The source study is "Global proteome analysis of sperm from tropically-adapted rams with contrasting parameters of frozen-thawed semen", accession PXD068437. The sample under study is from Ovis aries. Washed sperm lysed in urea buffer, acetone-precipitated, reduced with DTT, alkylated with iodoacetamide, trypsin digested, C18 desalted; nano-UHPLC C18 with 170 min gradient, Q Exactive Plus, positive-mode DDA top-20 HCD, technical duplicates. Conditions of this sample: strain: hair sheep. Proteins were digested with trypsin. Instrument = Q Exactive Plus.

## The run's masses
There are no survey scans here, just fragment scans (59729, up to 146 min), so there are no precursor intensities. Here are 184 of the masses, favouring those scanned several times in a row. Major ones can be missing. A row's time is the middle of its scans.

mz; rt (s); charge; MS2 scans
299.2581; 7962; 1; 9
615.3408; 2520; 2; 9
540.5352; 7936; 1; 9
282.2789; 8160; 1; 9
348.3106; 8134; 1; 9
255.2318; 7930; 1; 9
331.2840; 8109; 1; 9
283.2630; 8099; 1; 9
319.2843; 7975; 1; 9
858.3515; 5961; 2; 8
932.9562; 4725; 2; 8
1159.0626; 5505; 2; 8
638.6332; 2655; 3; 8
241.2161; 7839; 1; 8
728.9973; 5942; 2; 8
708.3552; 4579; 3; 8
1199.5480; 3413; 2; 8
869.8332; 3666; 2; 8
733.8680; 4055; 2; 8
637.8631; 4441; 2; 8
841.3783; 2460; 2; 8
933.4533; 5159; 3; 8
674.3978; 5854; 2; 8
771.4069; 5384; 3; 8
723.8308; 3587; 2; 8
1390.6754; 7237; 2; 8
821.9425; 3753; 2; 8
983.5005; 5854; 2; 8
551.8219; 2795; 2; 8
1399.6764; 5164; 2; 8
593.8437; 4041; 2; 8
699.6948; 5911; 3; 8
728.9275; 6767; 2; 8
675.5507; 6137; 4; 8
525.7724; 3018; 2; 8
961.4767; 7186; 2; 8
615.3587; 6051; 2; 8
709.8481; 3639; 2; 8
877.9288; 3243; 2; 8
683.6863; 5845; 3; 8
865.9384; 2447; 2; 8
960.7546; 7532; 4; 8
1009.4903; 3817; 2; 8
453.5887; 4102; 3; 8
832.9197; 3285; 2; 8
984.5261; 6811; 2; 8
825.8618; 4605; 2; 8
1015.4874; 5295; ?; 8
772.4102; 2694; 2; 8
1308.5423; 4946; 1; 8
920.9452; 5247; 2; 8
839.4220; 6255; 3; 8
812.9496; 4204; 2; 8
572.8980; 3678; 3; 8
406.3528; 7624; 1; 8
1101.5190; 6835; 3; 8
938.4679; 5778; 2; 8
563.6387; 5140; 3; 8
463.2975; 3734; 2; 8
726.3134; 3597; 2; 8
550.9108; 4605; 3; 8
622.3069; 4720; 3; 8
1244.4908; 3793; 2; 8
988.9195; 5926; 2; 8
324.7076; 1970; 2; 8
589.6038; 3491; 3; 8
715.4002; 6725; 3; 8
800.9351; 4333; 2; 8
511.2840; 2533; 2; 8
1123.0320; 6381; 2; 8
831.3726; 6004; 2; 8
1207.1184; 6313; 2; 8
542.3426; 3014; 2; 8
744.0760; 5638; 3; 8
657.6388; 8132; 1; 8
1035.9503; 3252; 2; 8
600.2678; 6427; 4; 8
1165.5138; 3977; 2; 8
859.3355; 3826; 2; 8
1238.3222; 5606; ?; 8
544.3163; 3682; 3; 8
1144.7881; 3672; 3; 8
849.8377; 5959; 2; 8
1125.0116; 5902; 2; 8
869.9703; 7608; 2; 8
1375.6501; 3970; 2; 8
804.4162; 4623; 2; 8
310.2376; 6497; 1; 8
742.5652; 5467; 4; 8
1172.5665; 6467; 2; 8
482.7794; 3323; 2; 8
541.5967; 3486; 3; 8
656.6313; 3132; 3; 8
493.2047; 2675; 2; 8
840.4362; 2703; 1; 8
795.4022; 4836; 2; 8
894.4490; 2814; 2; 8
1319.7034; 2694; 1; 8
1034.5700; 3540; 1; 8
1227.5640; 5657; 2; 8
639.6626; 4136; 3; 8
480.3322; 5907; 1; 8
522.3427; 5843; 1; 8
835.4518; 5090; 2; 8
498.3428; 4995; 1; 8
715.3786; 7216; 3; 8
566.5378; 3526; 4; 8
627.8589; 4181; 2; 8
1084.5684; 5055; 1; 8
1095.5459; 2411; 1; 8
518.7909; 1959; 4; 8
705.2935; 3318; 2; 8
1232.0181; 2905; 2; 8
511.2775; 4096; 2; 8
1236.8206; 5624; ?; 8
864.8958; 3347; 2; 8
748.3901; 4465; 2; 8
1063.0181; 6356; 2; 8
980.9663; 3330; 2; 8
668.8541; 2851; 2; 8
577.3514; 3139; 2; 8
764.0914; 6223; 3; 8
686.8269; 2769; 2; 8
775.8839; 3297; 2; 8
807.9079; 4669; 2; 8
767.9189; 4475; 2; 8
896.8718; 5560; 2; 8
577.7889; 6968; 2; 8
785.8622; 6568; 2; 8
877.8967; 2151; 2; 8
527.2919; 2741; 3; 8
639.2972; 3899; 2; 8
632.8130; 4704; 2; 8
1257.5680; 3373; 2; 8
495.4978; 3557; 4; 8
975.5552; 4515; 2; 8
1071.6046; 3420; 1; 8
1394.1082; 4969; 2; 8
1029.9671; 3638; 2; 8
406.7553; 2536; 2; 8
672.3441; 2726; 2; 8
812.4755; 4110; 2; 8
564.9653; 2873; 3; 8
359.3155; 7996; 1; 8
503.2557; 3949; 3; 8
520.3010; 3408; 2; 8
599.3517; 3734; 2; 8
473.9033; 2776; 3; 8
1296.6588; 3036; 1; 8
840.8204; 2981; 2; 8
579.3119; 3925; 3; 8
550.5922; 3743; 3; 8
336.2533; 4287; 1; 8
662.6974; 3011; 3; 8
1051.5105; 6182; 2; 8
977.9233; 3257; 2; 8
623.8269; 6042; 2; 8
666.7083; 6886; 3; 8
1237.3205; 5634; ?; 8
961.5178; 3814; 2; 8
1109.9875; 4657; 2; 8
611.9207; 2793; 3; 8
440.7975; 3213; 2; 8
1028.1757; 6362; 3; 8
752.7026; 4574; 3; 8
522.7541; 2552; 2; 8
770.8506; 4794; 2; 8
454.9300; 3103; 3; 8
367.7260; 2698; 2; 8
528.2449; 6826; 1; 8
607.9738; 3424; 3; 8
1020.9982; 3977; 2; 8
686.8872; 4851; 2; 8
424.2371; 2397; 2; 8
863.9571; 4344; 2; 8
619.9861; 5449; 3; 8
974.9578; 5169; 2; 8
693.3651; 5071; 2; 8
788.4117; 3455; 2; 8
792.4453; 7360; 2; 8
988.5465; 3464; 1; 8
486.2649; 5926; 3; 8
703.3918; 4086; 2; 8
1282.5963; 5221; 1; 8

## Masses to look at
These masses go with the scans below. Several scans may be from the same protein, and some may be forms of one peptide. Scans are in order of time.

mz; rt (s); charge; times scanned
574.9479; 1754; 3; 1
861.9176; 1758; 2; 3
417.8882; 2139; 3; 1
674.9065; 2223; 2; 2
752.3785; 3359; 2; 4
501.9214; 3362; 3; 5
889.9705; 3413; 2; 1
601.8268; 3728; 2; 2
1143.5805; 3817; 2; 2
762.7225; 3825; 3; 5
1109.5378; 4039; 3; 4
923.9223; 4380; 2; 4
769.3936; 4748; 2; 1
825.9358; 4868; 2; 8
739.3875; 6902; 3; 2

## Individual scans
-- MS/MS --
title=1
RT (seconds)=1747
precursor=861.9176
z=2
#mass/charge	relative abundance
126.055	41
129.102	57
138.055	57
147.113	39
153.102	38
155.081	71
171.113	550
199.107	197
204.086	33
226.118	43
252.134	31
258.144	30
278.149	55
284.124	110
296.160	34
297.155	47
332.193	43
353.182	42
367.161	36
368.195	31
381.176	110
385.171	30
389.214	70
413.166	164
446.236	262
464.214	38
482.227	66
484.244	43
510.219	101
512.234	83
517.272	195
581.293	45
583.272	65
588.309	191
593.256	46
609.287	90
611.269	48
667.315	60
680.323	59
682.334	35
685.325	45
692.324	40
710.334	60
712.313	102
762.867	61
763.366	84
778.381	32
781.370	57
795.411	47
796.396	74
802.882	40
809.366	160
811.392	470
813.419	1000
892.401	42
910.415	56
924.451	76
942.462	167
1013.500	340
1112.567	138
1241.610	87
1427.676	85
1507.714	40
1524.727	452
Proposed sequence: TPPGEEVAEPQAAGGGQK
ID confidence: confident
From: C-type natriuretic peptide (NPPC, P56283)
Fragment assignments: 129.102 = y1-H2O; 147.113 = y1; 155.081 = int. PG; 171.113 = a2; 199.107 = b2; 226.118 = int. PQ; 252.134 = int. PPG; 258.144 = y2-NH3; 278.149 = b3-H2O; 284.124 = int. PGE; 296.160 = b3; 297.155 = int. PQA; 332.193 = y3; 353.182 = b4; 368.195 = int. PQAA; 381.176 = int. PPGE; 389.214 = y4; 413.166 = int. PGEE; 446.236 = y5; 464.214 = b5-H2O; 482.227 = b5; 510.219 = int. PPGEE; 512.234 = int. PGEEV; 517.272 = y6; 583.272 = a6; 588.309 = y7; 593.256 = b6-H2O; 609.287 = int. PPGEEV; 611.269 = b6; 692.324 = b7-H2O; 710.334 = b7; 762.867 = y16²⁺; 763.366 = b8-H2O; 781.370 = b8; 796.396 = y9-NH3; 802.882 = y17-NH3²⁺; 811.392 = y17²⁺; 813.419 = y9; 892.401 = b9-H2O; 910.415 = b9; 924.451 = y10-H2O; 942.462 = y10; 1013.500 = y11; 1112.567 = y12; 1241.610 = y13; 1427.676 = y15; 1524.727 = y16

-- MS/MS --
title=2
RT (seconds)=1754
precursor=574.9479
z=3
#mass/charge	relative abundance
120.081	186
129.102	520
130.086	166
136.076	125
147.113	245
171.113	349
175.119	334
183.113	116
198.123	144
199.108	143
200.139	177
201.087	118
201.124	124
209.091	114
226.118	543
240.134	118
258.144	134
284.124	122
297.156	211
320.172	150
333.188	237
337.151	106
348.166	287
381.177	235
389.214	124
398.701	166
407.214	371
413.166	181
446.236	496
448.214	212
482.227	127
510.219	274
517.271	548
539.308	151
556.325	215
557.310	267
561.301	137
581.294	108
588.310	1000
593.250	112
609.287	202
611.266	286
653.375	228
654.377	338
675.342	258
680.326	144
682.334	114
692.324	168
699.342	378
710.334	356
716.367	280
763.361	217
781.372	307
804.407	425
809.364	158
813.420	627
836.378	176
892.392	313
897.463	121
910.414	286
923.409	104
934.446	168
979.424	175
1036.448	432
Same neutral mass as scan 1, in a different charge state and at about the same time. The peaks in common include scan 1's b8, b9, y1, y4, y5, y6, y7 and y9.
Proposed sequence: TPPGEEVAEPQAAGGGQK
ID confidence: confident
From: C-type natriuretic peptide (NPPC, P56283)
Fragment assignments: 129.102 = y1-H2O; 130.086 = y1-NH3; 147.113 = y1; 171.113 = a2; 198.123 = int. PQ-CO; 199.108 = b2; 201.087 = int. AE; 226.118 = int. PQ; 258.144 = y2-NH3; 284.124 = int. PGE; 297.156 = int. PQA; 381.177 = int. PPGE; 389.214 = y4; 398.701 = y9-NH3²⁺; 407.214 = y9²⁺; 413.166 = int. PGEE; 446.236 = y5; 482.227 = b5; 510.219 = int. PPGEE; 517.271 = y6; 588.310 = y7; 593.250 = b6-H2O; 609.287 = int. PPGEEV; 611.266 = b6; 692.324 = b7-H2O; 699.342 = y8-NH3; 710.334 = b7; 716.367 = y8; 763.361 = b8-H2O; 781.372 = b8; 813.420 = y9; 910.414 = b9

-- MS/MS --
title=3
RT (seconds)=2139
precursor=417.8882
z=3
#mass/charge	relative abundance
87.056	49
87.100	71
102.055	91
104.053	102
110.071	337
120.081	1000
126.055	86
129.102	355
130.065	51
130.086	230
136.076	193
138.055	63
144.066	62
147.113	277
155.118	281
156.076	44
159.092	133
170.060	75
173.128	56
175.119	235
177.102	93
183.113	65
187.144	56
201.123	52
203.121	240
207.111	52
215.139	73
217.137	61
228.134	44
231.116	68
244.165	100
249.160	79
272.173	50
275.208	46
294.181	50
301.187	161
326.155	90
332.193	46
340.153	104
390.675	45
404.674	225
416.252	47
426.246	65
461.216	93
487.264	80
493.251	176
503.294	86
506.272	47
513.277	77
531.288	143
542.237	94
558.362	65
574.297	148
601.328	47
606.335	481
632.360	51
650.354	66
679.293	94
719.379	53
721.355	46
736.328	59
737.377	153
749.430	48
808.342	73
Proposed sequence: C[Pyro-carbamidomethyl]RLEHELAIK
ID confidence: tentative
From: Tektin 5 (TEKT5, A0AC11BWC1), if the peptide is right
Fragment assignments: 102.055 = imm(E); 110.071 = imm(H); 129.102 = y1-H2O; 130.086 = y1-NH3; 147.113 = y1; 340.153 = b5²⁺; 404.674 = b6²⁺; 461.216 = b7²⁺; 542.237 = b4; 679.293 = b5; 808.342 = b6

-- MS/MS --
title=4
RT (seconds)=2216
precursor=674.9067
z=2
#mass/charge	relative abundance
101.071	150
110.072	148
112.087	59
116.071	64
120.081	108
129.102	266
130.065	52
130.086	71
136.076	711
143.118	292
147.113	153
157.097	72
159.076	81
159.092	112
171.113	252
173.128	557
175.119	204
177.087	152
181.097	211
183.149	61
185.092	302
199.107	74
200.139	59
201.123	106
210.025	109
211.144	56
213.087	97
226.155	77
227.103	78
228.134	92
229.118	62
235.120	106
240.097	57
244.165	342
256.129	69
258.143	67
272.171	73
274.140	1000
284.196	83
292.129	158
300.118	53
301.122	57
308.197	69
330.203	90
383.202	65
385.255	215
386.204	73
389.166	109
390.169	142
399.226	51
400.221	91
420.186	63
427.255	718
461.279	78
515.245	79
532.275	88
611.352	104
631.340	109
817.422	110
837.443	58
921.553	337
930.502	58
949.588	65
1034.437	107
Proposed sequence: SALRPPTILPAGR
ID confidence: fairly confident
From: Tektin 5 (TEKT5, A0AC11BWC1)
Fragment assignments: 112.087 = imm(R-NH3); 159.076 = b2; 175.119 = y1; 244.165 = a3; 383.202 = y4-NH3; 461.279 = y9²⁺; 921.553 = y9; 949.588 = b9
Probably co-isolated: YQQLWVQEQK/2 at m/z 675.35, with 147.113 = y1; 292.129 = b2; 420.186 = b3; 532.275 = y4; 631.340 = y5; 817.422 = y6; 930.502 = y7

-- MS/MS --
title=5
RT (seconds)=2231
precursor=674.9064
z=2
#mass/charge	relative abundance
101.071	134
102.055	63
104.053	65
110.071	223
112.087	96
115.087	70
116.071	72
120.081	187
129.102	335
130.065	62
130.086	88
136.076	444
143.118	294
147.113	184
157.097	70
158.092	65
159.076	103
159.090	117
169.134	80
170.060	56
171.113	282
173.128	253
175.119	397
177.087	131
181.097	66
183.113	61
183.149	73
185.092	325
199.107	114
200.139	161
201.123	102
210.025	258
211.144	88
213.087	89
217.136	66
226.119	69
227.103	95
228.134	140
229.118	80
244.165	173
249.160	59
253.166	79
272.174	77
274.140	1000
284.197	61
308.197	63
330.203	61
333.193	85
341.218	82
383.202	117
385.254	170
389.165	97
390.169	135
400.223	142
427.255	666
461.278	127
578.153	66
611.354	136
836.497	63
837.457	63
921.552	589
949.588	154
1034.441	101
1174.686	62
Same precursor as scan 4 and at about the same time. Recurring here: that scan's b2, b9, y1, y9 and y9²⁺.
Proposed sequence: SALRPPTILPAGR
ID confidence: fairly confident
From: Tektin 5 (TEKT5, A0AC11BWC1)
Fragment assignments: 112.087 = imm(R-NH3); 158.092 = y1-NH3; 159.076 = b2; 175.119 = y1; 244.165 = a3; 383.202 = y4-NH3; 461.278 = y9²⁺; 836.497 = b8; 921.552 = y9; 949.588 = b9; 1174.686 = b12

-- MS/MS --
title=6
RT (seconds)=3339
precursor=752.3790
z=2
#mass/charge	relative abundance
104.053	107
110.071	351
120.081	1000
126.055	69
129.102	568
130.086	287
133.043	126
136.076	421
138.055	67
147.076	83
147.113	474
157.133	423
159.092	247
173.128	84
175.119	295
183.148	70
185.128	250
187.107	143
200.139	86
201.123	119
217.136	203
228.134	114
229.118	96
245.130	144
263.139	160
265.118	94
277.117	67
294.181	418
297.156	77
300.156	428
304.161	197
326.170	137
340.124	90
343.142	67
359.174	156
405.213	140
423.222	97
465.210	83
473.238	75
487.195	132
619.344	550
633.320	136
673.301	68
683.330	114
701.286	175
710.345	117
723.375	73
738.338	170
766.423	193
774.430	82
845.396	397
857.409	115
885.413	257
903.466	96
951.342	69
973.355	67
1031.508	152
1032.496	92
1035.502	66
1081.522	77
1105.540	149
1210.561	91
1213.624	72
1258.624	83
Proposed sequence: ALDVSDHFPVEFK
ID confidence: confident
From: Deoxyribonuclease (JEQ12_008360, A0A835ZPX0)
Fragment assignments: 110.071 = imm(H); 120.081 = imm(F); 129.102 = y1-H2O; 130.086 = y1-NH3; 147.113 = y1; 157.133 = a2; 185.128 = b2; 187.107 = int. VS; 201.123 = int. LD-CO; 229.118 = int. LD; 245.130 = int. FP; 277.117 = int. EF; 294.181 = y2; 300.156 = b3; 326.170 = int. PVE; 340.124 = int. SDH; 405.213 = y3-H2O; 423.222 = y3; 473.238 = int. FPVE; 487.195 = int. SDHF; 619.344 = y5; 710.345 = a7; 738.338 = b7; 766.423 = y6; 857.409 = a8; 885.413 = b8; 903.466 = y7; 1081.522 = b10; 1105.540 = y9; 1210.561 = b11

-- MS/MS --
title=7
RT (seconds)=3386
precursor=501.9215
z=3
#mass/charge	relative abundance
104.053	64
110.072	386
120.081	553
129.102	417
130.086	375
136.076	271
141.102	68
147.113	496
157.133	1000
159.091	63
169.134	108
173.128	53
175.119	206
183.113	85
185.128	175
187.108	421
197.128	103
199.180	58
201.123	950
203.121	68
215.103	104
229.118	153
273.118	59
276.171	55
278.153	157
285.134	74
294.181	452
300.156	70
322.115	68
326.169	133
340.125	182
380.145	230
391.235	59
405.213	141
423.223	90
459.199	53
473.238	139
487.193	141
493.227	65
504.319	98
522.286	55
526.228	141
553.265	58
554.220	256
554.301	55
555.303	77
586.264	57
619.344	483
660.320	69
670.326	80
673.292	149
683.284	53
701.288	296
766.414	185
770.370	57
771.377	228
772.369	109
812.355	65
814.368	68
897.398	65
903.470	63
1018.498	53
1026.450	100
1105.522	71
Same neutral mass as scan 6, in a different charge state. The peaks in common include scan 6's b3, y1, y2, y3, y5, y6, y7 and y9.
Proposed sequence: ALDVSDHFPVEFK
ID confidence: confident
From: Deoxyribonuclease (JEQ12_008360, A0A835ZPX0)
Fragment assignments: 110.072 = imm(H); 120.081 = imm(F); 129.102 = y1-H2O; 130.086 = y1-NH3; 147.113 = y1; 157.133 = a2; 169.134 = int. PV-CO; 185.128 = b2; 187.108 = int. VS; 197.128 = int. PV; 201.123 = int. LD-CO; 215.103 = int. DV; 229.118 = int. LD; 276.171 = y2-H2O; 285.134 = int. HF; 294.181 = y2; 300.156 = b3; 322.115 = int. SDH-H2O; 326.169 = int. PVE; 340.125 = int. SDH; 405.213 = y3-H2O; 423.223 = y3; 473.238 = int. FPVE; 487.193 = int. SDHF; 522.286 = y4; 553.265 = y9²⁺; 619.344 = y5; 660.320 = y11²⁺; 670.326 = b12-H2O²⁺; 766.414 = y6; 903.470 = y7; 1018.498 = y8; 1105.522 = y9

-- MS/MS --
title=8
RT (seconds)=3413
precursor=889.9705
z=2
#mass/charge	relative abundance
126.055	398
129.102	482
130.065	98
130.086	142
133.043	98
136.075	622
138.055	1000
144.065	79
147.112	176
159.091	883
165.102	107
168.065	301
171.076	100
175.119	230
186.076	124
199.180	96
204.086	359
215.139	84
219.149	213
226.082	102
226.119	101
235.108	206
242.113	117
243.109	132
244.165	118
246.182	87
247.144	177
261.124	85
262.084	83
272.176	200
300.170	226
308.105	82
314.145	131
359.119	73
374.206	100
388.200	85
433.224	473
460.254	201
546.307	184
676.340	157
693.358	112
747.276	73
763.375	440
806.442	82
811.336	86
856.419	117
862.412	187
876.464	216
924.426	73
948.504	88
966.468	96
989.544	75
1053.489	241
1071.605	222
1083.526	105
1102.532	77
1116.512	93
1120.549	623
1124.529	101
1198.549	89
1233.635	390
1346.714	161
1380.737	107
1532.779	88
Proposed sequence: FVWLIGDQEDTTVKK
ID confidence: fairly confident
From: Deoxyribonuclease (JEQ12_008360, A0A835ZPX0)
Fragment assignments: 129.102 = y1-H2O; 130.086 = y1-NH3; 147.112 = y1; 159.091 = imm(W); 219.149 = a2; 247.144 = b2; 433.224 = b3; 546.307 = b4; 948.504 = y8; 1102.532 = y10-H2O; 1120.549 = y10; 1233.635 = y11; 1346.714 = y12; 1532.779 = y13

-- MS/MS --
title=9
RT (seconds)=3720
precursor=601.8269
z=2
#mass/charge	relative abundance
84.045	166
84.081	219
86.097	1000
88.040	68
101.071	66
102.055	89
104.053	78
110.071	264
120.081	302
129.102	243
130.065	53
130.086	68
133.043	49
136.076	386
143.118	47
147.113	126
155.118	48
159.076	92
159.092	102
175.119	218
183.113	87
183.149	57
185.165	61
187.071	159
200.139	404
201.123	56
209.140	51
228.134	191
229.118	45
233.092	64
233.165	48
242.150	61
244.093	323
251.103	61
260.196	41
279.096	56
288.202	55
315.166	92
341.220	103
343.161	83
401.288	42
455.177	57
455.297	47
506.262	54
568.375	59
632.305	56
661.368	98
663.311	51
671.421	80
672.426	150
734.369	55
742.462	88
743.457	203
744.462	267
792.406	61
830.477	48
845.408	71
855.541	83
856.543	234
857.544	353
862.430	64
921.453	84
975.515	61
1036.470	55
Proposed sequence: NLIQEVDMIK
ID confidence: confident
From: Tektin 5 (TEKT5, A0AC11BWC1)
Fragment assignments: 84.045 = imm(E-H2O); 84.081 = imm(K-NH3); 86.097 = imm(L/I); 88.040 = imm(D); 101.071 = imm(Q); 102.055 = imm(E); 104.053 = imm(M); 129.102 = y1-H2O; 130.086 = y1-NH3; 147.113 = y1; 200.139 = a2; 228.134 = b2; 260.196 = y2; 341.220 = b3; 506.262 = y4; 734.369 = y6; 845.408 = y7-NH3; 862.430 = y7; 975.515 = y8

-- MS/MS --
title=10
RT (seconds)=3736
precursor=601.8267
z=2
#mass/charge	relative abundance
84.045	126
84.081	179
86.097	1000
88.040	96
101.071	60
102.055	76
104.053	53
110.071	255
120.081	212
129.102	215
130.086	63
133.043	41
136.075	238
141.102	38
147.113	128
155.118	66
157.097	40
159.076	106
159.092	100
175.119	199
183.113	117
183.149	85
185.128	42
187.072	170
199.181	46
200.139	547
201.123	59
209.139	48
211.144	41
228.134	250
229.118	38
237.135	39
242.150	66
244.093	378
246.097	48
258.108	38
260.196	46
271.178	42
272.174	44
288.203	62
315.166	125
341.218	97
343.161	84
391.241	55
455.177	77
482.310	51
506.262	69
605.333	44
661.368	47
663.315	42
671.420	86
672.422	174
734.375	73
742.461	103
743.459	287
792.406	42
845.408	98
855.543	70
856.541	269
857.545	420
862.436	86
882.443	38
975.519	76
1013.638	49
Same precursor as scan 9 and at about the same time. The peaks in common include that scan's b2, b3, y1, y2, y4, y6, y7 and y8.
Proposed sequence: NLIQEVDMIK
ID confidence: confident
From: Tektin 5 (TEKT5, A0AC11BWC1)
Fragment assignments: 84.045 = imm(E-H2O); 84.081 = imm(K-NH3); 86.097 = imm(L/I); 88.040 = imm(D); 101.071 = imm(Q); 102.055 = imm(E); 104.053 = imm(M); 129.102 = y1-H2O; 130.086 = y1-NH3; 147.113 = y1; 200.139 = a2; 228.134 = b2; 260.196 = y2; 341.218 = b3; 391.241 = y3; 506.262 = y4; 605.333 = y5; 734.375 = y6; 845.408 = y7-NH3; 862.436 = y7; 975.519 = y8

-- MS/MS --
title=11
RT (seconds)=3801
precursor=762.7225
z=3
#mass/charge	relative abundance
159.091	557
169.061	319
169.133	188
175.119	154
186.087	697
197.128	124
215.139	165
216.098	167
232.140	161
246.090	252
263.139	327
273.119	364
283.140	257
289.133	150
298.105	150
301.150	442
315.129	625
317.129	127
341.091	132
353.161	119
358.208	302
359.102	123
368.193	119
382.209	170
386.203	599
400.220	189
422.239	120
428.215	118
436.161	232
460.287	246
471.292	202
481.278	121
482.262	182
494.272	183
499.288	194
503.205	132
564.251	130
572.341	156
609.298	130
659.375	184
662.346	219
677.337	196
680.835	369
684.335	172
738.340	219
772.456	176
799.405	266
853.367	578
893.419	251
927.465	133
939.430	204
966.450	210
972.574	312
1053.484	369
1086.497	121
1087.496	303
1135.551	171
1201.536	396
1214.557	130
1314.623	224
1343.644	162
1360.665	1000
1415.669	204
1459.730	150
Proposed sequence: GQEIVNSVVPQSNHIFDFQK
ID confidence: fairly confident
From: Deoxyribonuclease (JEQ12_008360, A0A835ZPX0)
Fragment assignments: 169.061 = b2-NH3; 186.087 = b2; 283.140 = int. VNS-H2O; 298.105 = b3-NH3; 301.150 = int. VNS; 315.129 = b3; 400.220 = a4; 422.239 = y3; 428.215 = b4; 564.251 = int. PQSNH; 677.337 = int. PQSNHI; 680.835 = y11²⁺; 684.335 = y5; 1135.551 = y9; 1343.644 = y11-NH3; 1360.665 = y11; 1459.730 = y12
Probably co-isolated: GMGAWPSWTLNC[Carbamidomethyl]QHSDTLAR/3 at m/z 763.35, with 175.119 = y1; 246.090 = b3; 317.129 = b4; 460.287 = y4; 503.205 = b5; 662.346 = y6; 799.405 = y7; 927.465 = y8; 1087.496 = b10; 1201.536 = b11; 1314.623 = y11; 1415.669 = y12

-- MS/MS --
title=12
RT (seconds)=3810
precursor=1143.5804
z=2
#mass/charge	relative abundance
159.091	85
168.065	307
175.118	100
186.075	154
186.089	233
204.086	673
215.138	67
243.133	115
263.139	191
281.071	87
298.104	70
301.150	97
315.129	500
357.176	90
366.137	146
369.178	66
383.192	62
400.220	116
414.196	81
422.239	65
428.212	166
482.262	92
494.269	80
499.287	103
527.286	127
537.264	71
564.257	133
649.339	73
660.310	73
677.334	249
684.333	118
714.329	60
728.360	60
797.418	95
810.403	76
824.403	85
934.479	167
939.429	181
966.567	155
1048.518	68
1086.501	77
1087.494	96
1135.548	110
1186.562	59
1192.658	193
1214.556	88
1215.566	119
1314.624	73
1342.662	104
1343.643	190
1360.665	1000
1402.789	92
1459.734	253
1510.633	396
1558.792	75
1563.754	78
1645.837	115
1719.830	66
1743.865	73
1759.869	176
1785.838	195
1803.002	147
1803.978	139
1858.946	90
The same neutral mass as scan 11, in a different charge state and at about the same time. Shared peaks include scan 11's b2, b3, b4, y3, y5, y9, y11 and y12.
Proposed sequence: GQEIVNSVVPQSNHIFDFQK
ID confidence: confident
From: Deoxyribonuclease (JEQ12_008360, A0A835ZPX0)
Fragment assignments: 186.089 = b2; 215.138 = int. EI-CO; 243.133 = int. EI; 298.104 = b3-NH3; 301.150 = int. VNS; 315.129 = b3; 400.220 = a4; 422.239 = y3; 428.212 = b4; 499.287 = a5; 527.286 = b5; 537.264 = y4; 677.334 = int. PQSNHI; 684.333 = y5; 728.360 = b7; 797.418 = y6; 810.403 = b8-NH3; 934.479 = y7; 1048.518 = y8; 1135.548 = y9; 1342.662 = y11-H2O; 1343.643 = y11-NH3; 1360.665 = y11; 1459.734 = y12; 1558.792 = y13; 1645.837 = y14; 1759.869 = y15; 1858.946 = y16

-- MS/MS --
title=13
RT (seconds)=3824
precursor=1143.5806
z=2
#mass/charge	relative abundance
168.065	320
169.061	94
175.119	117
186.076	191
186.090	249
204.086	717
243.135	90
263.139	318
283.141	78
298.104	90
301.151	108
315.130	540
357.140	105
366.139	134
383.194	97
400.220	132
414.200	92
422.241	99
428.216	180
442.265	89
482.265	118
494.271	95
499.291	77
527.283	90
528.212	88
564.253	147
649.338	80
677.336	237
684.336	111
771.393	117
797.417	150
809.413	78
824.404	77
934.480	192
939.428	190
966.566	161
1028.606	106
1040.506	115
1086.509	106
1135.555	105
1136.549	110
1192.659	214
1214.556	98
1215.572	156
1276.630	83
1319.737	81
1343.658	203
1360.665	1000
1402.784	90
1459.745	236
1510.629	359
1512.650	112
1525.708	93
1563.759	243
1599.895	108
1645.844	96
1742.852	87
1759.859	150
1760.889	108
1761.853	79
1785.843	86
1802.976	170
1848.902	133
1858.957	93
Same precursor as scan 12 and at about the same time. Recurring here: that scan's y6, y7, y9, y11, y12, y14, y15 and y16.
Proposed sequence: GQEIVNSVVPQSNHIFDFQK
ID confidence: confident
From: Deoxyribonuclease (JEQ12_008360, A0A835ZPX0)
Fragment assignments: 169.061 = b2-NH3; 186.090 = b2; 283.141 = int. VNS-H2O; 298.104 = b3-NH3; 301.151 = int. VNS; 315.130 = b3; 400.220 = a4; 422.241 = y3; 428.216 = b4; 499.291 = a5; 527.283 = b5; 564.253 = int. PQSNH; 677.336 = int. PQSNHI; 684.336 = y5; 771.393 = y13-NH3²⁺; 797.417 = y6; 809.413 = b8-H2O; 934.480 = y7; 1135.555 = y9; 1136.549 = y9 13C; 1343.658 = y11-NH3; 1360.665 = y11; 1459.745 = y12; 1645.844 = y14; 1742.852 = y15-NH3; 1759.859 = y15; 1858.957 = y16

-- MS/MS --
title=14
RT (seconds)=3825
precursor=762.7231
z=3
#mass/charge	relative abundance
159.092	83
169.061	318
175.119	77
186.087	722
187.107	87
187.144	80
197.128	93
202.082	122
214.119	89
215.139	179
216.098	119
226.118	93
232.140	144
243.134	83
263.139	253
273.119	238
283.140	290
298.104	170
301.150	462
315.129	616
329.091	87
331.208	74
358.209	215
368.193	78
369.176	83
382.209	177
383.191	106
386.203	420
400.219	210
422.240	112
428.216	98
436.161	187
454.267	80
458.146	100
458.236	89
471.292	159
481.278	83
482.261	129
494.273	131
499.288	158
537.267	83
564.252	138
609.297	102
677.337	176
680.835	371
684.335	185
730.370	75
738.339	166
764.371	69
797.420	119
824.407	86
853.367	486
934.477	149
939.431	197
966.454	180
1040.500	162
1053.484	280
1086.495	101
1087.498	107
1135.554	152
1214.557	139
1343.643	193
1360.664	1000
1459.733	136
Same neutral mass as scan 13, at another charge and at about the same time. The peaks in common include scan 13's b4, y3, y5, y6, y7, y9, y11 and y12.
Proposed sequence: GQEIVNSVVPQSNHIFDFQK
ID confidence: confident
From: Deoxyribonuclease (JEQ12_008360, A0A835ZPX0)
Fragment assignments: 169.061 = b2-NH3; 186.087 = b2; 283.140 = int. VNS-H2O; 298.104 = b3-NH3; 301.150 = int. VNS; 315.129 = b3; 400.219 = a4; 422.240 = y3; 428.216 = b4; 537.267 = y4; 564.252 = int. PQSNH; 677.337 = int. PQSNHI; 680.835 = y11²⁺; 684.335 = y5; 730.370 = y12²⁺; 797.420 = y6; 934.477 = y7; 1135.554 = y9; 1343.643 = y11-NH3; 1360.664 = y11; 1459.733 = y12

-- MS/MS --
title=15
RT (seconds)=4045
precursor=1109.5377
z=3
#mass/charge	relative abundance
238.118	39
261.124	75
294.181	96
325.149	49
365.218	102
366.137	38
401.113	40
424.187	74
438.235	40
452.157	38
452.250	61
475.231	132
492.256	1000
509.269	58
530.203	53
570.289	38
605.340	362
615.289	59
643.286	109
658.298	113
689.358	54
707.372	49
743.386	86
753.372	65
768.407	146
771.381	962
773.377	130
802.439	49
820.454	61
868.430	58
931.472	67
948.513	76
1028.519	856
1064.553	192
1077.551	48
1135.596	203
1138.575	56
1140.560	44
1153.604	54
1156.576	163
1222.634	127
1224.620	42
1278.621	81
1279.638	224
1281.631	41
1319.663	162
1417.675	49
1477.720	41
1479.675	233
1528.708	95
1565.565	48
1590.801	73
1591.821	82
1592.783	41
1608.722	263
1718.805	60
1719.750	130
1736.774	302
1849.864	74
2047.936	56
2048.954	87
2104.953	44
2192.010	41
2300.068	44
Proposed sequence: KPC[Carbamidomethyl]GGSALPPVASGPTIQEC[Carbamidomethyl]YQPYYLPGYR
ID confidence: confident
From: Tektin 5 (TEKT5, A0AC11BWC1)
Fragment assignments: 238.118 = y4-NH3²⁺; 261.124 = int. PY; 294.181 = int. PPV; 365.218 = int. PPVA; 424.187 = int. PYY; 452.157 = int. C[Carbamidomethyl]YQ; 452.250 = int. PPVAS; 475.231 = y4-NH3; 492.256 = y4; 509.269 = int. PPVASG; 530.203 = int. PC[Carbamidomethyl]GGSA; 570.289 = y9-NH3²⁺; 605.340 = y5; 658.298 = b7; 743.386 = a8; 753.372 = b8-H2O; 768.407 = y6; 771.381 = b8; 868.430 = b9; 931.472 = y7; 1028.519 = y8; 1064.553 = b11; 1135.596 = b12; 1156.576 = y9; 1222.634 = b13; 1278.621 = y22²⁺; 1279.638 = b14; 1319.663 = y10; 1477.720 = b16; 1479.675 = y11; 1590.801 = b17; 1608.722 = y12; 1719.750 = y13-NH3; 1736.774 = y13; 1849.864 = y14; 2047.936 = y16; 2048.954 = y16 13C; 2104.953 = y17; 2192.010 = y18

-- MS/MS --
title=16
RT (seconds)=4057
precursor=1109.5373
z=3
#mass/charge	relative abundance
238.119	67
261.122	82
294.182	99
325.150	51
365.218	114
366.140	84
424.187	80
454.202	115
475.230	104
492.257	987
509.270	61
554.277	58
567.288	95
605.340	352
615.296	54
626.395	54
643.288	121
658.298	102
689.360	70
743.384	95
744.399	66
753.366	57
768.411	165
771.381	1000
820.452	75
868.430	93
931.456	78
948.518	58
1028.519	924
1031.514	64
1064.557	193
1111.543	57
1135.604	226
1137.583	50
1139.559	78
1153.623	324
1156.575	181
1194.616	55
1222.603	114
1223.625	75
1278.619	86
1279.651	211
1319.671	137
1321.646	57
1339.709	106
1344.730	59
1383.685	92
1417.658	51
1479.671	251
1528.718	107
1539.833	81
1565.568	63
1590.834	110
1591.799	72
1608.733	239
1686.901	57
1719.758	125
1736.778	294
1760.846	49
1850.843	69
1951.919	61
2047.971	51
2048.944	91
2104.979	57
The same precursor as scan 15 and at about the same time. The peaks in common include that scan's y8, y9, y11, y12, y13, y16, y17 and y22²⁺.
Proposed sequence: KPC[Carbamidomethyl]GGSALPPVASGPTIQEC[Carbamidomethyl]YQPYYLPGYR
ID confidence: confident
From: Tektin 5 (TEKT5, A0AC11BWC1)
Fragment assignments: 238.119 = y4-NH3²⁺; 261.122 = int. PY; 294.182 = int. PPV; 365.218 = int. PPVA; 424.187 = int. PYY; 475.230 = y4-NH3; 492.257 = y4; 509.270 = int. PPVASG; 605.340 = y5; 658.298 = b7; 743.384 = a8; 753.366 = b8-H2O; 768.411 = y6; 771.381 = b8; 868.430 = b9; 931.456 = y7; 1028.519 = y8; 1064.557 = b11; 1135.604 = b12; 1139.559 = y9-NH3; 1156.575 = y9; 1278.619 = y22²⁺; 1279.651 = b14; 1479.671 = y11; 1590.834 = b17; 1608.733 = y12; 1719.758 = y13-NH3; 1736.778 = y13; 2047.971 = y16; 2104.979 = y17

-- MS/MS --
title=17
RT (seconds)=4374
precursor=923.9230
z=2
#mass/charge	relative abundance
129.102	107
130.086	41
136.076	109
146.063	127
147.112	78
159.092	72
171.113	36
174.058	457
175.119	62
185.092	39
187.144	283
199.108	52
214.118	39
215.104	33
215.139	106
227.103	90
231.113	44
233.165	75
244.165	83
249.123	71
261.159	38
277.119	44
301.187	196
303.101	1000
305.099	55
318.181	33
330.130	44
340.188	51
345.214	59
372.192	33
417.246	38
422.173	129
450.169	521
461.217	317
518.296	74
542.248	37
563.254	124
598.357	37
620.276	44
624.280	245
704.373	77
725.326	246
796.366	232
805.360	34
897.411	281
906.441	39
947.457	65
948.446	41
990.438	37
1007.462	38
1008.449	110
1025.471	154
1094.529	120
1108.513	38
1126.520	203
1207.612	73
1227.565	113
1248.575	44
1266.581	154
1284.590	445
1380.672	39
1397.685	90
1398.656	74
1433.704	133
Proposed sequence: [Acetyl]-MEFLGTTQTATYC[Carbamidomethyl]GPK
ID confidence: confident
From: Tektin 5 (TEKT5, A0AC11BWC1)
Fragment assignments: 129.102 = y1-H2O; 130.086 = y1-NH3; 136.076 = imm(Y); 146.063 = a1; 147.112 = y1; 171.113 = int. LG; 174.058 = b1; 233.165 = int. FL-CO; 244.165 = y2; 249.123 = int. EF-CO; 261.159 = int. FL; 277.119 = int. EF; 301.187 = y3; 303.101 = b2; 318.181 = int. FLG; 422.173 = a3; 450.169 = b3; 461.217 = y4; 563.254 = b4; 620.276 = b5; 624.280 = y5; 725.326 = y6; 796.366 = y7; 897.411 = y8; 1007.462 = y9-H2O; 1008.449 = y9-NH3; 1025.471 = y9; 1108.513 = y10-H2O; 1126.520 = y10; 1227.565 = y11; 1266.581 = y12-H2O; 1284.590 = y12

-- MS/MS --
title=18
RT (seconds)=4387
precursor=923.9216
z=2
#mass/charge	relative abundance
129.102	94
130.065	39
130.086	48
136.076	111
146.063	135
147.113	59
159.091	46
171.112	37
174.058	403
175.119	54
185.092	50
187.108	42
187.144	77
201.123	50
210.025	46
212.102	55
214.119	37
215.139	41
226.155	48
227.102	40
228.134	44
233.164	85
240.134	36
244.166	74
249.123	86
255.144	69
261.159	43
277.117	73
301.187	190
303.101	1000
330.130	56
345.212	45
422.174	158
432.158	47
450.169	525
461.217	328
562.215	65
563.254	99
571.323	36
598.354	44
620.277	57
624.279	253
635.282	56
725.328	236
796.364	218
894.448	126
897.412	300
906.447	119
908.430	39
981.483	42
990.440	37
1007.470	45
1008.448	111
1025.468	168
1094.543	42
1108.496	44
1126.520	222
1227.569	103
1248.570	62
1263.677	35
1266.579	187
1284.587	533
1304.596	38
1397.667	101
The same precursor as scan 17 and at about the same time. Recurring here: that scan's y5, y6, y7, y8, y9, y10, y11 and y12.
Proposed sequence: [Acetyl]-MEFLGTTQTATYC[Carbamidomethyl]GPK
ID confidence: confident
From: Tektin 5 (TEKT5, A0AC11BWC1)
Fragment assignments: 129.102 = y1-H2O; 130.086 = y1-NH3; 136.076 = imm(Y); 146.063 = a1; 147.113 = y1; 171.112 = int. LG; 174.058 = b1; 226.155 = y2-H2O; 233.164 = int. FL-CO; 244.166 = y2; 249.123 = int. EF-CO; 261.159 = int. FL; 277.117 = int. EF; 301.187 = y3; 303.101 = b2; 422.174 = a3; 432.158 = b3-H2O; 450.169 = b3; 461.217 = y4; 563.254 = b4; 620.277 = b5; 624.279 = y5; 725.328 = y6; 796.364 = y7; 897.412 = y8; 1007.470 = y9-H2O; 1008.448 = y9-NH3; 1025.468 = y9; 1126.520 = y10; 1227.569 = y11; 1266.579 = y12-H2O; 1284.587 = y12; 1397.667 = y13

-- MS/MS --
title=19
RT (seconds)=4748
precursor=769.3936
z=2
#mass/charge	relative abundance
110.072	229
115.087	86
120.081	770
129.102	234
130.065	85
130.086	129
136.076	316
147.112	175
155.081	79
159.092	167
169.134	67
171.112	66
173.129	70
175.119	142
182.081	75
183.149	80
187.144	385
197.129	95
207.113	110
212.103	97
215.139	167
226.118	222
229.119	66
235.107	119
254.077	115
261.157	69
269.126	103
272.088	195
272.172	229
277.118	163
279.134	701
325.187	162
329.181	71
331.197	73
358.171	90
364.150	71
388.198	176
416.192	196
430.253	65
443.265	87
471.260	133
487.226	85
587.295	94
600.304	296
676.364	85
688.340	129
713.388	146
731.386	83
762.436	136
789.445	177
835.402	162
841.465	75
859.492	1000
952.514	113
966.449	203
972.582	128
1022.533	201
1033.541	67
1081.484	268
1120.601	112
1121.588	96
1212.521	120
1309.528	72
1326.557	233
Proposed sequence: DSSFELPPYIELK
ID confidence: leaning
From: Uncharacterized protein (LOC121816234, A0AC11DES0), if the peptide is right
Fragment assignments: 120.081 = imm(F); 129.102 = y1-H2O; 130.086 = y1-NH3; 136.076 = imm(Y); 147.112 = y1; 272.088 = b3-H2O; 364.150 = int. SFE; 430.253 = y7²⁺; 471.260 = int. LPPY; 600.304 = int. PPYIE; 713.388 = int. PPYIEL; 762.436 = y6; 841.465 = y7-H2O; 859.492 = y7; 972.582 = y8

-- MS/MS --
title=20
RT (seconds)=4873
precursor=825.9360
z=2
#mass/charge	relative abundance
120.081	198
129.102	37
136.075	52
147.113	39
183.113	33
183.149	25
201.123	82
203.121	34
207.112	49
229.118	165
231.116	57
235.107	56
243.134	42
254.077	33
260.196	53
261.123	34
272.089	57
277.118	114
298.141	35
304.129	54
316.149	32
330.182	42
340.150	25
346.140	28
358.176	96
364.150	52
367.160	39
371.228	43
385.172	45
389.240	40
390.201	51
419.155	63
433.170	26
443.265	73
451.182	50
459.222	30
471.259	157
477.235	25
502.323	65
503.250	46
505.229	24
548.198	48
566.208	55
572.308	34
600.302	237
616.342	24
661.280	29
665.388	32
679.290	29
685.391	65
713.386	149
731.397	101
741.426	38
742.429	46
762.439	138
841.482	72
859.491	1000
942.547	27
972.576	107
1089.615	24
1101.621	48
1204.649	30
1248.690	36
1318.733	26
Proposed sequence: IDSSFELPPYIELK
ID confidence: confident
From: Uncharacterized protein (LOC121816234, A0AC11DES0)
Fragment assignments: 120.081 = imm(F); 129.102 = y1-H2O; 136.075 = imm(Y); 147.113 = y1; 201.123 = a2; 207.112 = int. SF-CO; 229.118 = b2; 235.107 = int. SF; 243.134 = int. EL; 260.196 = y2; 261.123 = int. PY; 277.118 = int. FE; 298.141 = b3-H2O; 316.149 = b3; 346.140 = int. SFE-H2O; 358.176 = int. PPY; 364.150 = int. SFE; 371.228 = y3-H2O; 385.172 = b4-H2O; 389.240 = y3; 390.201 = int. FEL; 451.182 = int. SSFE; 471.259 = int. LPPY; 477.235 = int. SFEL; 502.323 = y4; 503.250 = int. PYIE; 600.302 = int. PPYIE; 661.280 = b6-H2O; 665.388 = y5; 679.290 = b6; 713.386 = int. PPYIEL; 762.439 = y6; 841.482 = y7-H2O; 859.491 = y7; 972.576 = y8; 1101.621 = y9; 1248.690 = y10

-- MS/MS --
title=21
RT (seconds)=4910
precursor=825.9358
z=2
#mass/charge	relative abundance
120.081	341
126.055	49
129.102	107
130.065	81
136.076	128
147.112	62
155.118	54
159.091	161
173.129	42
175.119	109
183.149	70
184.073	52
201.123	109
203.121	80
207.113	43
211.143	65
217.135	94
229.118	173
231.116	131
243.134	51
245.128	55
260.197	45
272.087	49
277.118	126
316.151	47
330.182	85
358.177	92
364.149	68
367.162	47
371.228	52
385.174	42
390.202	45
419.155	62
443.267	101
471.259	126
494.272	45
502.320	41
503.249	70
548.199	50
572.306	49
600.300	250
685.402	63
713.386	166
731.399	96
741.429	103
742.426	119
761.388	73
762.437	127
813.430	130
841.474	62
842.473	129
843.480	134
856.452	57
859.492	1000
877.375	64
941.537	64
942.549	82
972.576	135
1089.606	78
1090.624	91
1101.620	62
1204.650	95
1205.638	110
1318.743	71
The same precursor as scan 20. Shared peaks include that scan's b3, y1, y2, y4, y6, y7, y8 and y9.
Proposed sequence: IDSSFELPPYIELK
ID confidence: confident
From: Uncharacterized protein (LOC121816234, A0AC11DES0)
Fragment assignments: 120.081 = imm(F); 129.102 = y1-H2O; 136.076 = imm(Y); 147.112 = y1; 201.123 = a2; 229.118 = b2; 260.197 = y2; 316.151 = b3; 358.177 = int. PPY; 364.149 = int. SFE; 371.228 = y3-H2O; 385.174 = b4-H2O; 390.202 = int. FEL; 471.259 = int. LPPY; 502.320 = y4; 503.249 = int. PYIE; 600.300 = int. PPYIE; 713.386 = int. PPYIEL; 762.437 = y6; 841.474 = y7-H2O; 842.473 = y7-NH3; 843.480 = y7-NH3 13C; 859.492 = y7; 972.576 = y8; 1101.620 = y9

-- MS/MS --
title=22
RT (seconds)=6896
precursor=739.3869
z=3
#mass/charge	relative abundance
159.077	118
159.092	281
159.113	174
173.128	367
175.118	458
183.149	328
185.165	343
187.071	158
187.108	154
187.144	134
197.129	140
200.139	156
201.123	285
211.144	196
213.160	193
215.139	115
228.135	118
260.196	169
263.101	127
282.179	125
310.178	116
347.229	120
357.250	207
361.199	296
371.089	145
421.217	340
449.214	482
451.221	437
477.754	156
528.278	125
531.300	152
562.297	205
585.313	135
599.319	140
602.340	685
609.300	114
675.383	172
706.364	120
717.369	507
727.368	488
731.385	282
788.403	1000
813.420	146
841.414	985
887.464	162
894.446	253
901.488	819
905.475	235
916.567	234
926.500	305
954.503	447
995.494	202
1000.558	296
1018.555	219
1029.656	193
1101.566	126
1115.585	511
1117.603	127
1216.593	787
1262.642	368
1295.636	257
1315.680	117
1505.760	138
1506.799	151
Proposed sequence: LREEAQNLFDVLADQLWR
ID confidence: confident
From: Tektin 5 (TEKT5, A0AC11BWC1)
Fragment assignments: 159.077 = int. AD-CO; 159.092 = imm(W); 175.118 = y1; 185.165 = int. VL-CO; 187.071 = int. AD; 200.139 = int. NL-CO; 213.160 = int. VL; 228.135 = int. NL; 263.101 = int. FD; 361.199 = y2; 421.217 = b7²⁺; 477.754 = b8²⁺; 528.278 = b4; 585.313 = y4-NH3; 599.319 = b5; 602.340 = y4; 706.364 = b12-NH3²⁺; 717.369 = y5; 727.368 = b6; 788.403 = y6; 813.420 = a7; 841.414 = b7; 901.488 = y7; 926.500 = a8; 954.503 = b8; 1000.558 = y8; 1101.566 = b9; 1115.585 = y9; 1216.593 = b10; 1262.642 = y10; 1315.680 = b11

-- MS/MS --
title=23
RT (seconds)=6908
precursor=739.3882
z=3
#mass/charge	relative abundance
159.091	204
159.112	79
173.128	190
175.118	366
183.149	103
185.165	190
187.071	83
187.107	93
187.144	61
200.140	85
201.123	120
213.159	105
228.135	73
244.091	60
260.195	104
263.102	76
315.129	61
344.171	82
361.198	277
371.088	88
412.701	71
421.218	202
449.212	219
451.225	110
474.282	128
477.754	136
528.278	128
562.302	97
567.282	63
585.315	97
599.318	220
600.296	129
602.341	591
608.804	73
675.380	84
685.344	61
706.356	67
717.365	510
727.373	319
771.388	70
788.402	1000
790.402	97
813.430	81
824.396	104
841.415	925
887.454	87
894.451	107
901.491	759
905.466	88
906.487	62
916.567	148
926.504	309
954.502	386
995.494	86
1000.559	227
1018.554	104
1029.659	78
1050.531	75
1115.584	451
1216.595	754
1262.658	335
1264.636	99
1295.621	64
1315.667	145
The same precursor as scan 22 and at about the same time. Shared peaks include that scan's y2, y4, y5, y6, y7, y8, y9 and y10.
Proposed sequence: LREEAQNLFDVLADQLWR
ID confidence: confident
From: Tektin 5 (TEKT5, A0AC11BWC1)
Fragment assignments: 159.091 = imm(W); 175.118 = y1; 185.165 = int. VL-CO; 187.071 = int. AD; 200.140 = int. NL-CO; 213.159 = int. VL; 228.135 = int. NL; 244.091 = int. DQ; 263.102 = int. FD; 315.129 = int. ADQ; 344.171 = y2-NH3; 361.198 = y2; 412.701 = b7-NH3²⁺; 474.282 = y3; 477.754 = b8²⁺; 528.278 = b4; 585.315 = y4-NH3; 599.318 = b5; 602.341 = y4; 608.804 = b10²⁺; 717.365 = y5; 727.373 = b6; 788.402 = y6; 824.396 = b7-NH3; 841.415 = b7; 901.491 = y7; 926.504 = a8; 954.502 = b8; 1000.559 = y8; 1115.584 = y9; 1216.595 = b10; 1262.658 = y10; 1315.667 = b11

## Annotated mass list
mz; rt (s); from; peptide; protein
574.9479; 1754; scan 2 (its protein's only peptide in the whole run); TPPGEEVAEPQAAGGGQK; NPPC (rests on one peptide)
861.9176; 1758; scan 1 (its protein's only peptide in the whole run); TPPGEEVAEPQAAGGGQK; NPPC (rests on one peptide)
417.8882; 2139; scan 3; C[Pyro-carbamidomethyl]RLEHELAIK (uncertain); TEKT5, if the peptide is right
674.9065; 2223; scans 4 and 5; SALRPPTILPAGR; TEKT5
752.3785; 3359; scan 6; ALDVSDHFPVEFK; Deoxyribonuclease (A0A835ZPX0)
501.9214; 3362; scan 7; ALDVSDHFPVEFK; Deoxyribonuclease (A0A835ZPX0)
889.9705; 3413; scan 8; FVWLIGDQEDTTVKK; Deoxyribonuclease (A0A835ZPX0)
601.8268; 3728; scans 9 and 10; NLIQEVDMIK; TEKT5
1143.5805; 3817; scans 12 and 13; GQEIVNSVVPQSNHIFDFQK; Deoxyribonuclease (A0A835ZPX0)
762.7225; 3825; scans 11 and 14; GQEIVNSVVPQSNHIFDFQK; Deoxyribonuclease (A0A835ZPX0)
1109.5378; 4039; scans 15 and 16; KPC[Carbamidomethyl]GGSALPPVASGPTIQEC[Carbamidomethyl]YQPYYLPGYR; TEKT5
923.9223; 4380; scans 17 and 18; [Acetyl]-MEFLGTTQTATYC[Carbamidomethyl]GPK; TEKT5
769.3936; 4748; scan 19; DSSFELPPYIELK (uncertain); Uncharacterized protein (A0AC11DES0), if the peptide is right
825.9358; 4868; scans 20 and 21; IDSSFELPPYIELK; Uncharacterized protein (A0AC11DES0)
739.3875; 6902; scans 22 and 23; LREEAQNLFDVLADQLWR; TEKT5

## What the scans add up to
- Scans 4, 5, 9, 10, 15, 16, 17, 18, 22 and 23: 5 peptides of Tektin 5 (TEKT5, A0AC11BWC1). These scans cover residues 1-46, 74-86, 217-226 and 320-337 of its 489 residues. Scan 3 may belong here too.
- Scans 6, 7, 8, 11, 12, 13 and 14: 3 peptides of Deoxyribonuclease (JEQ12_008360, A0A835ZPX0). These scans cover residues 213-227, 240-259 and 268-280 of its 305 residues.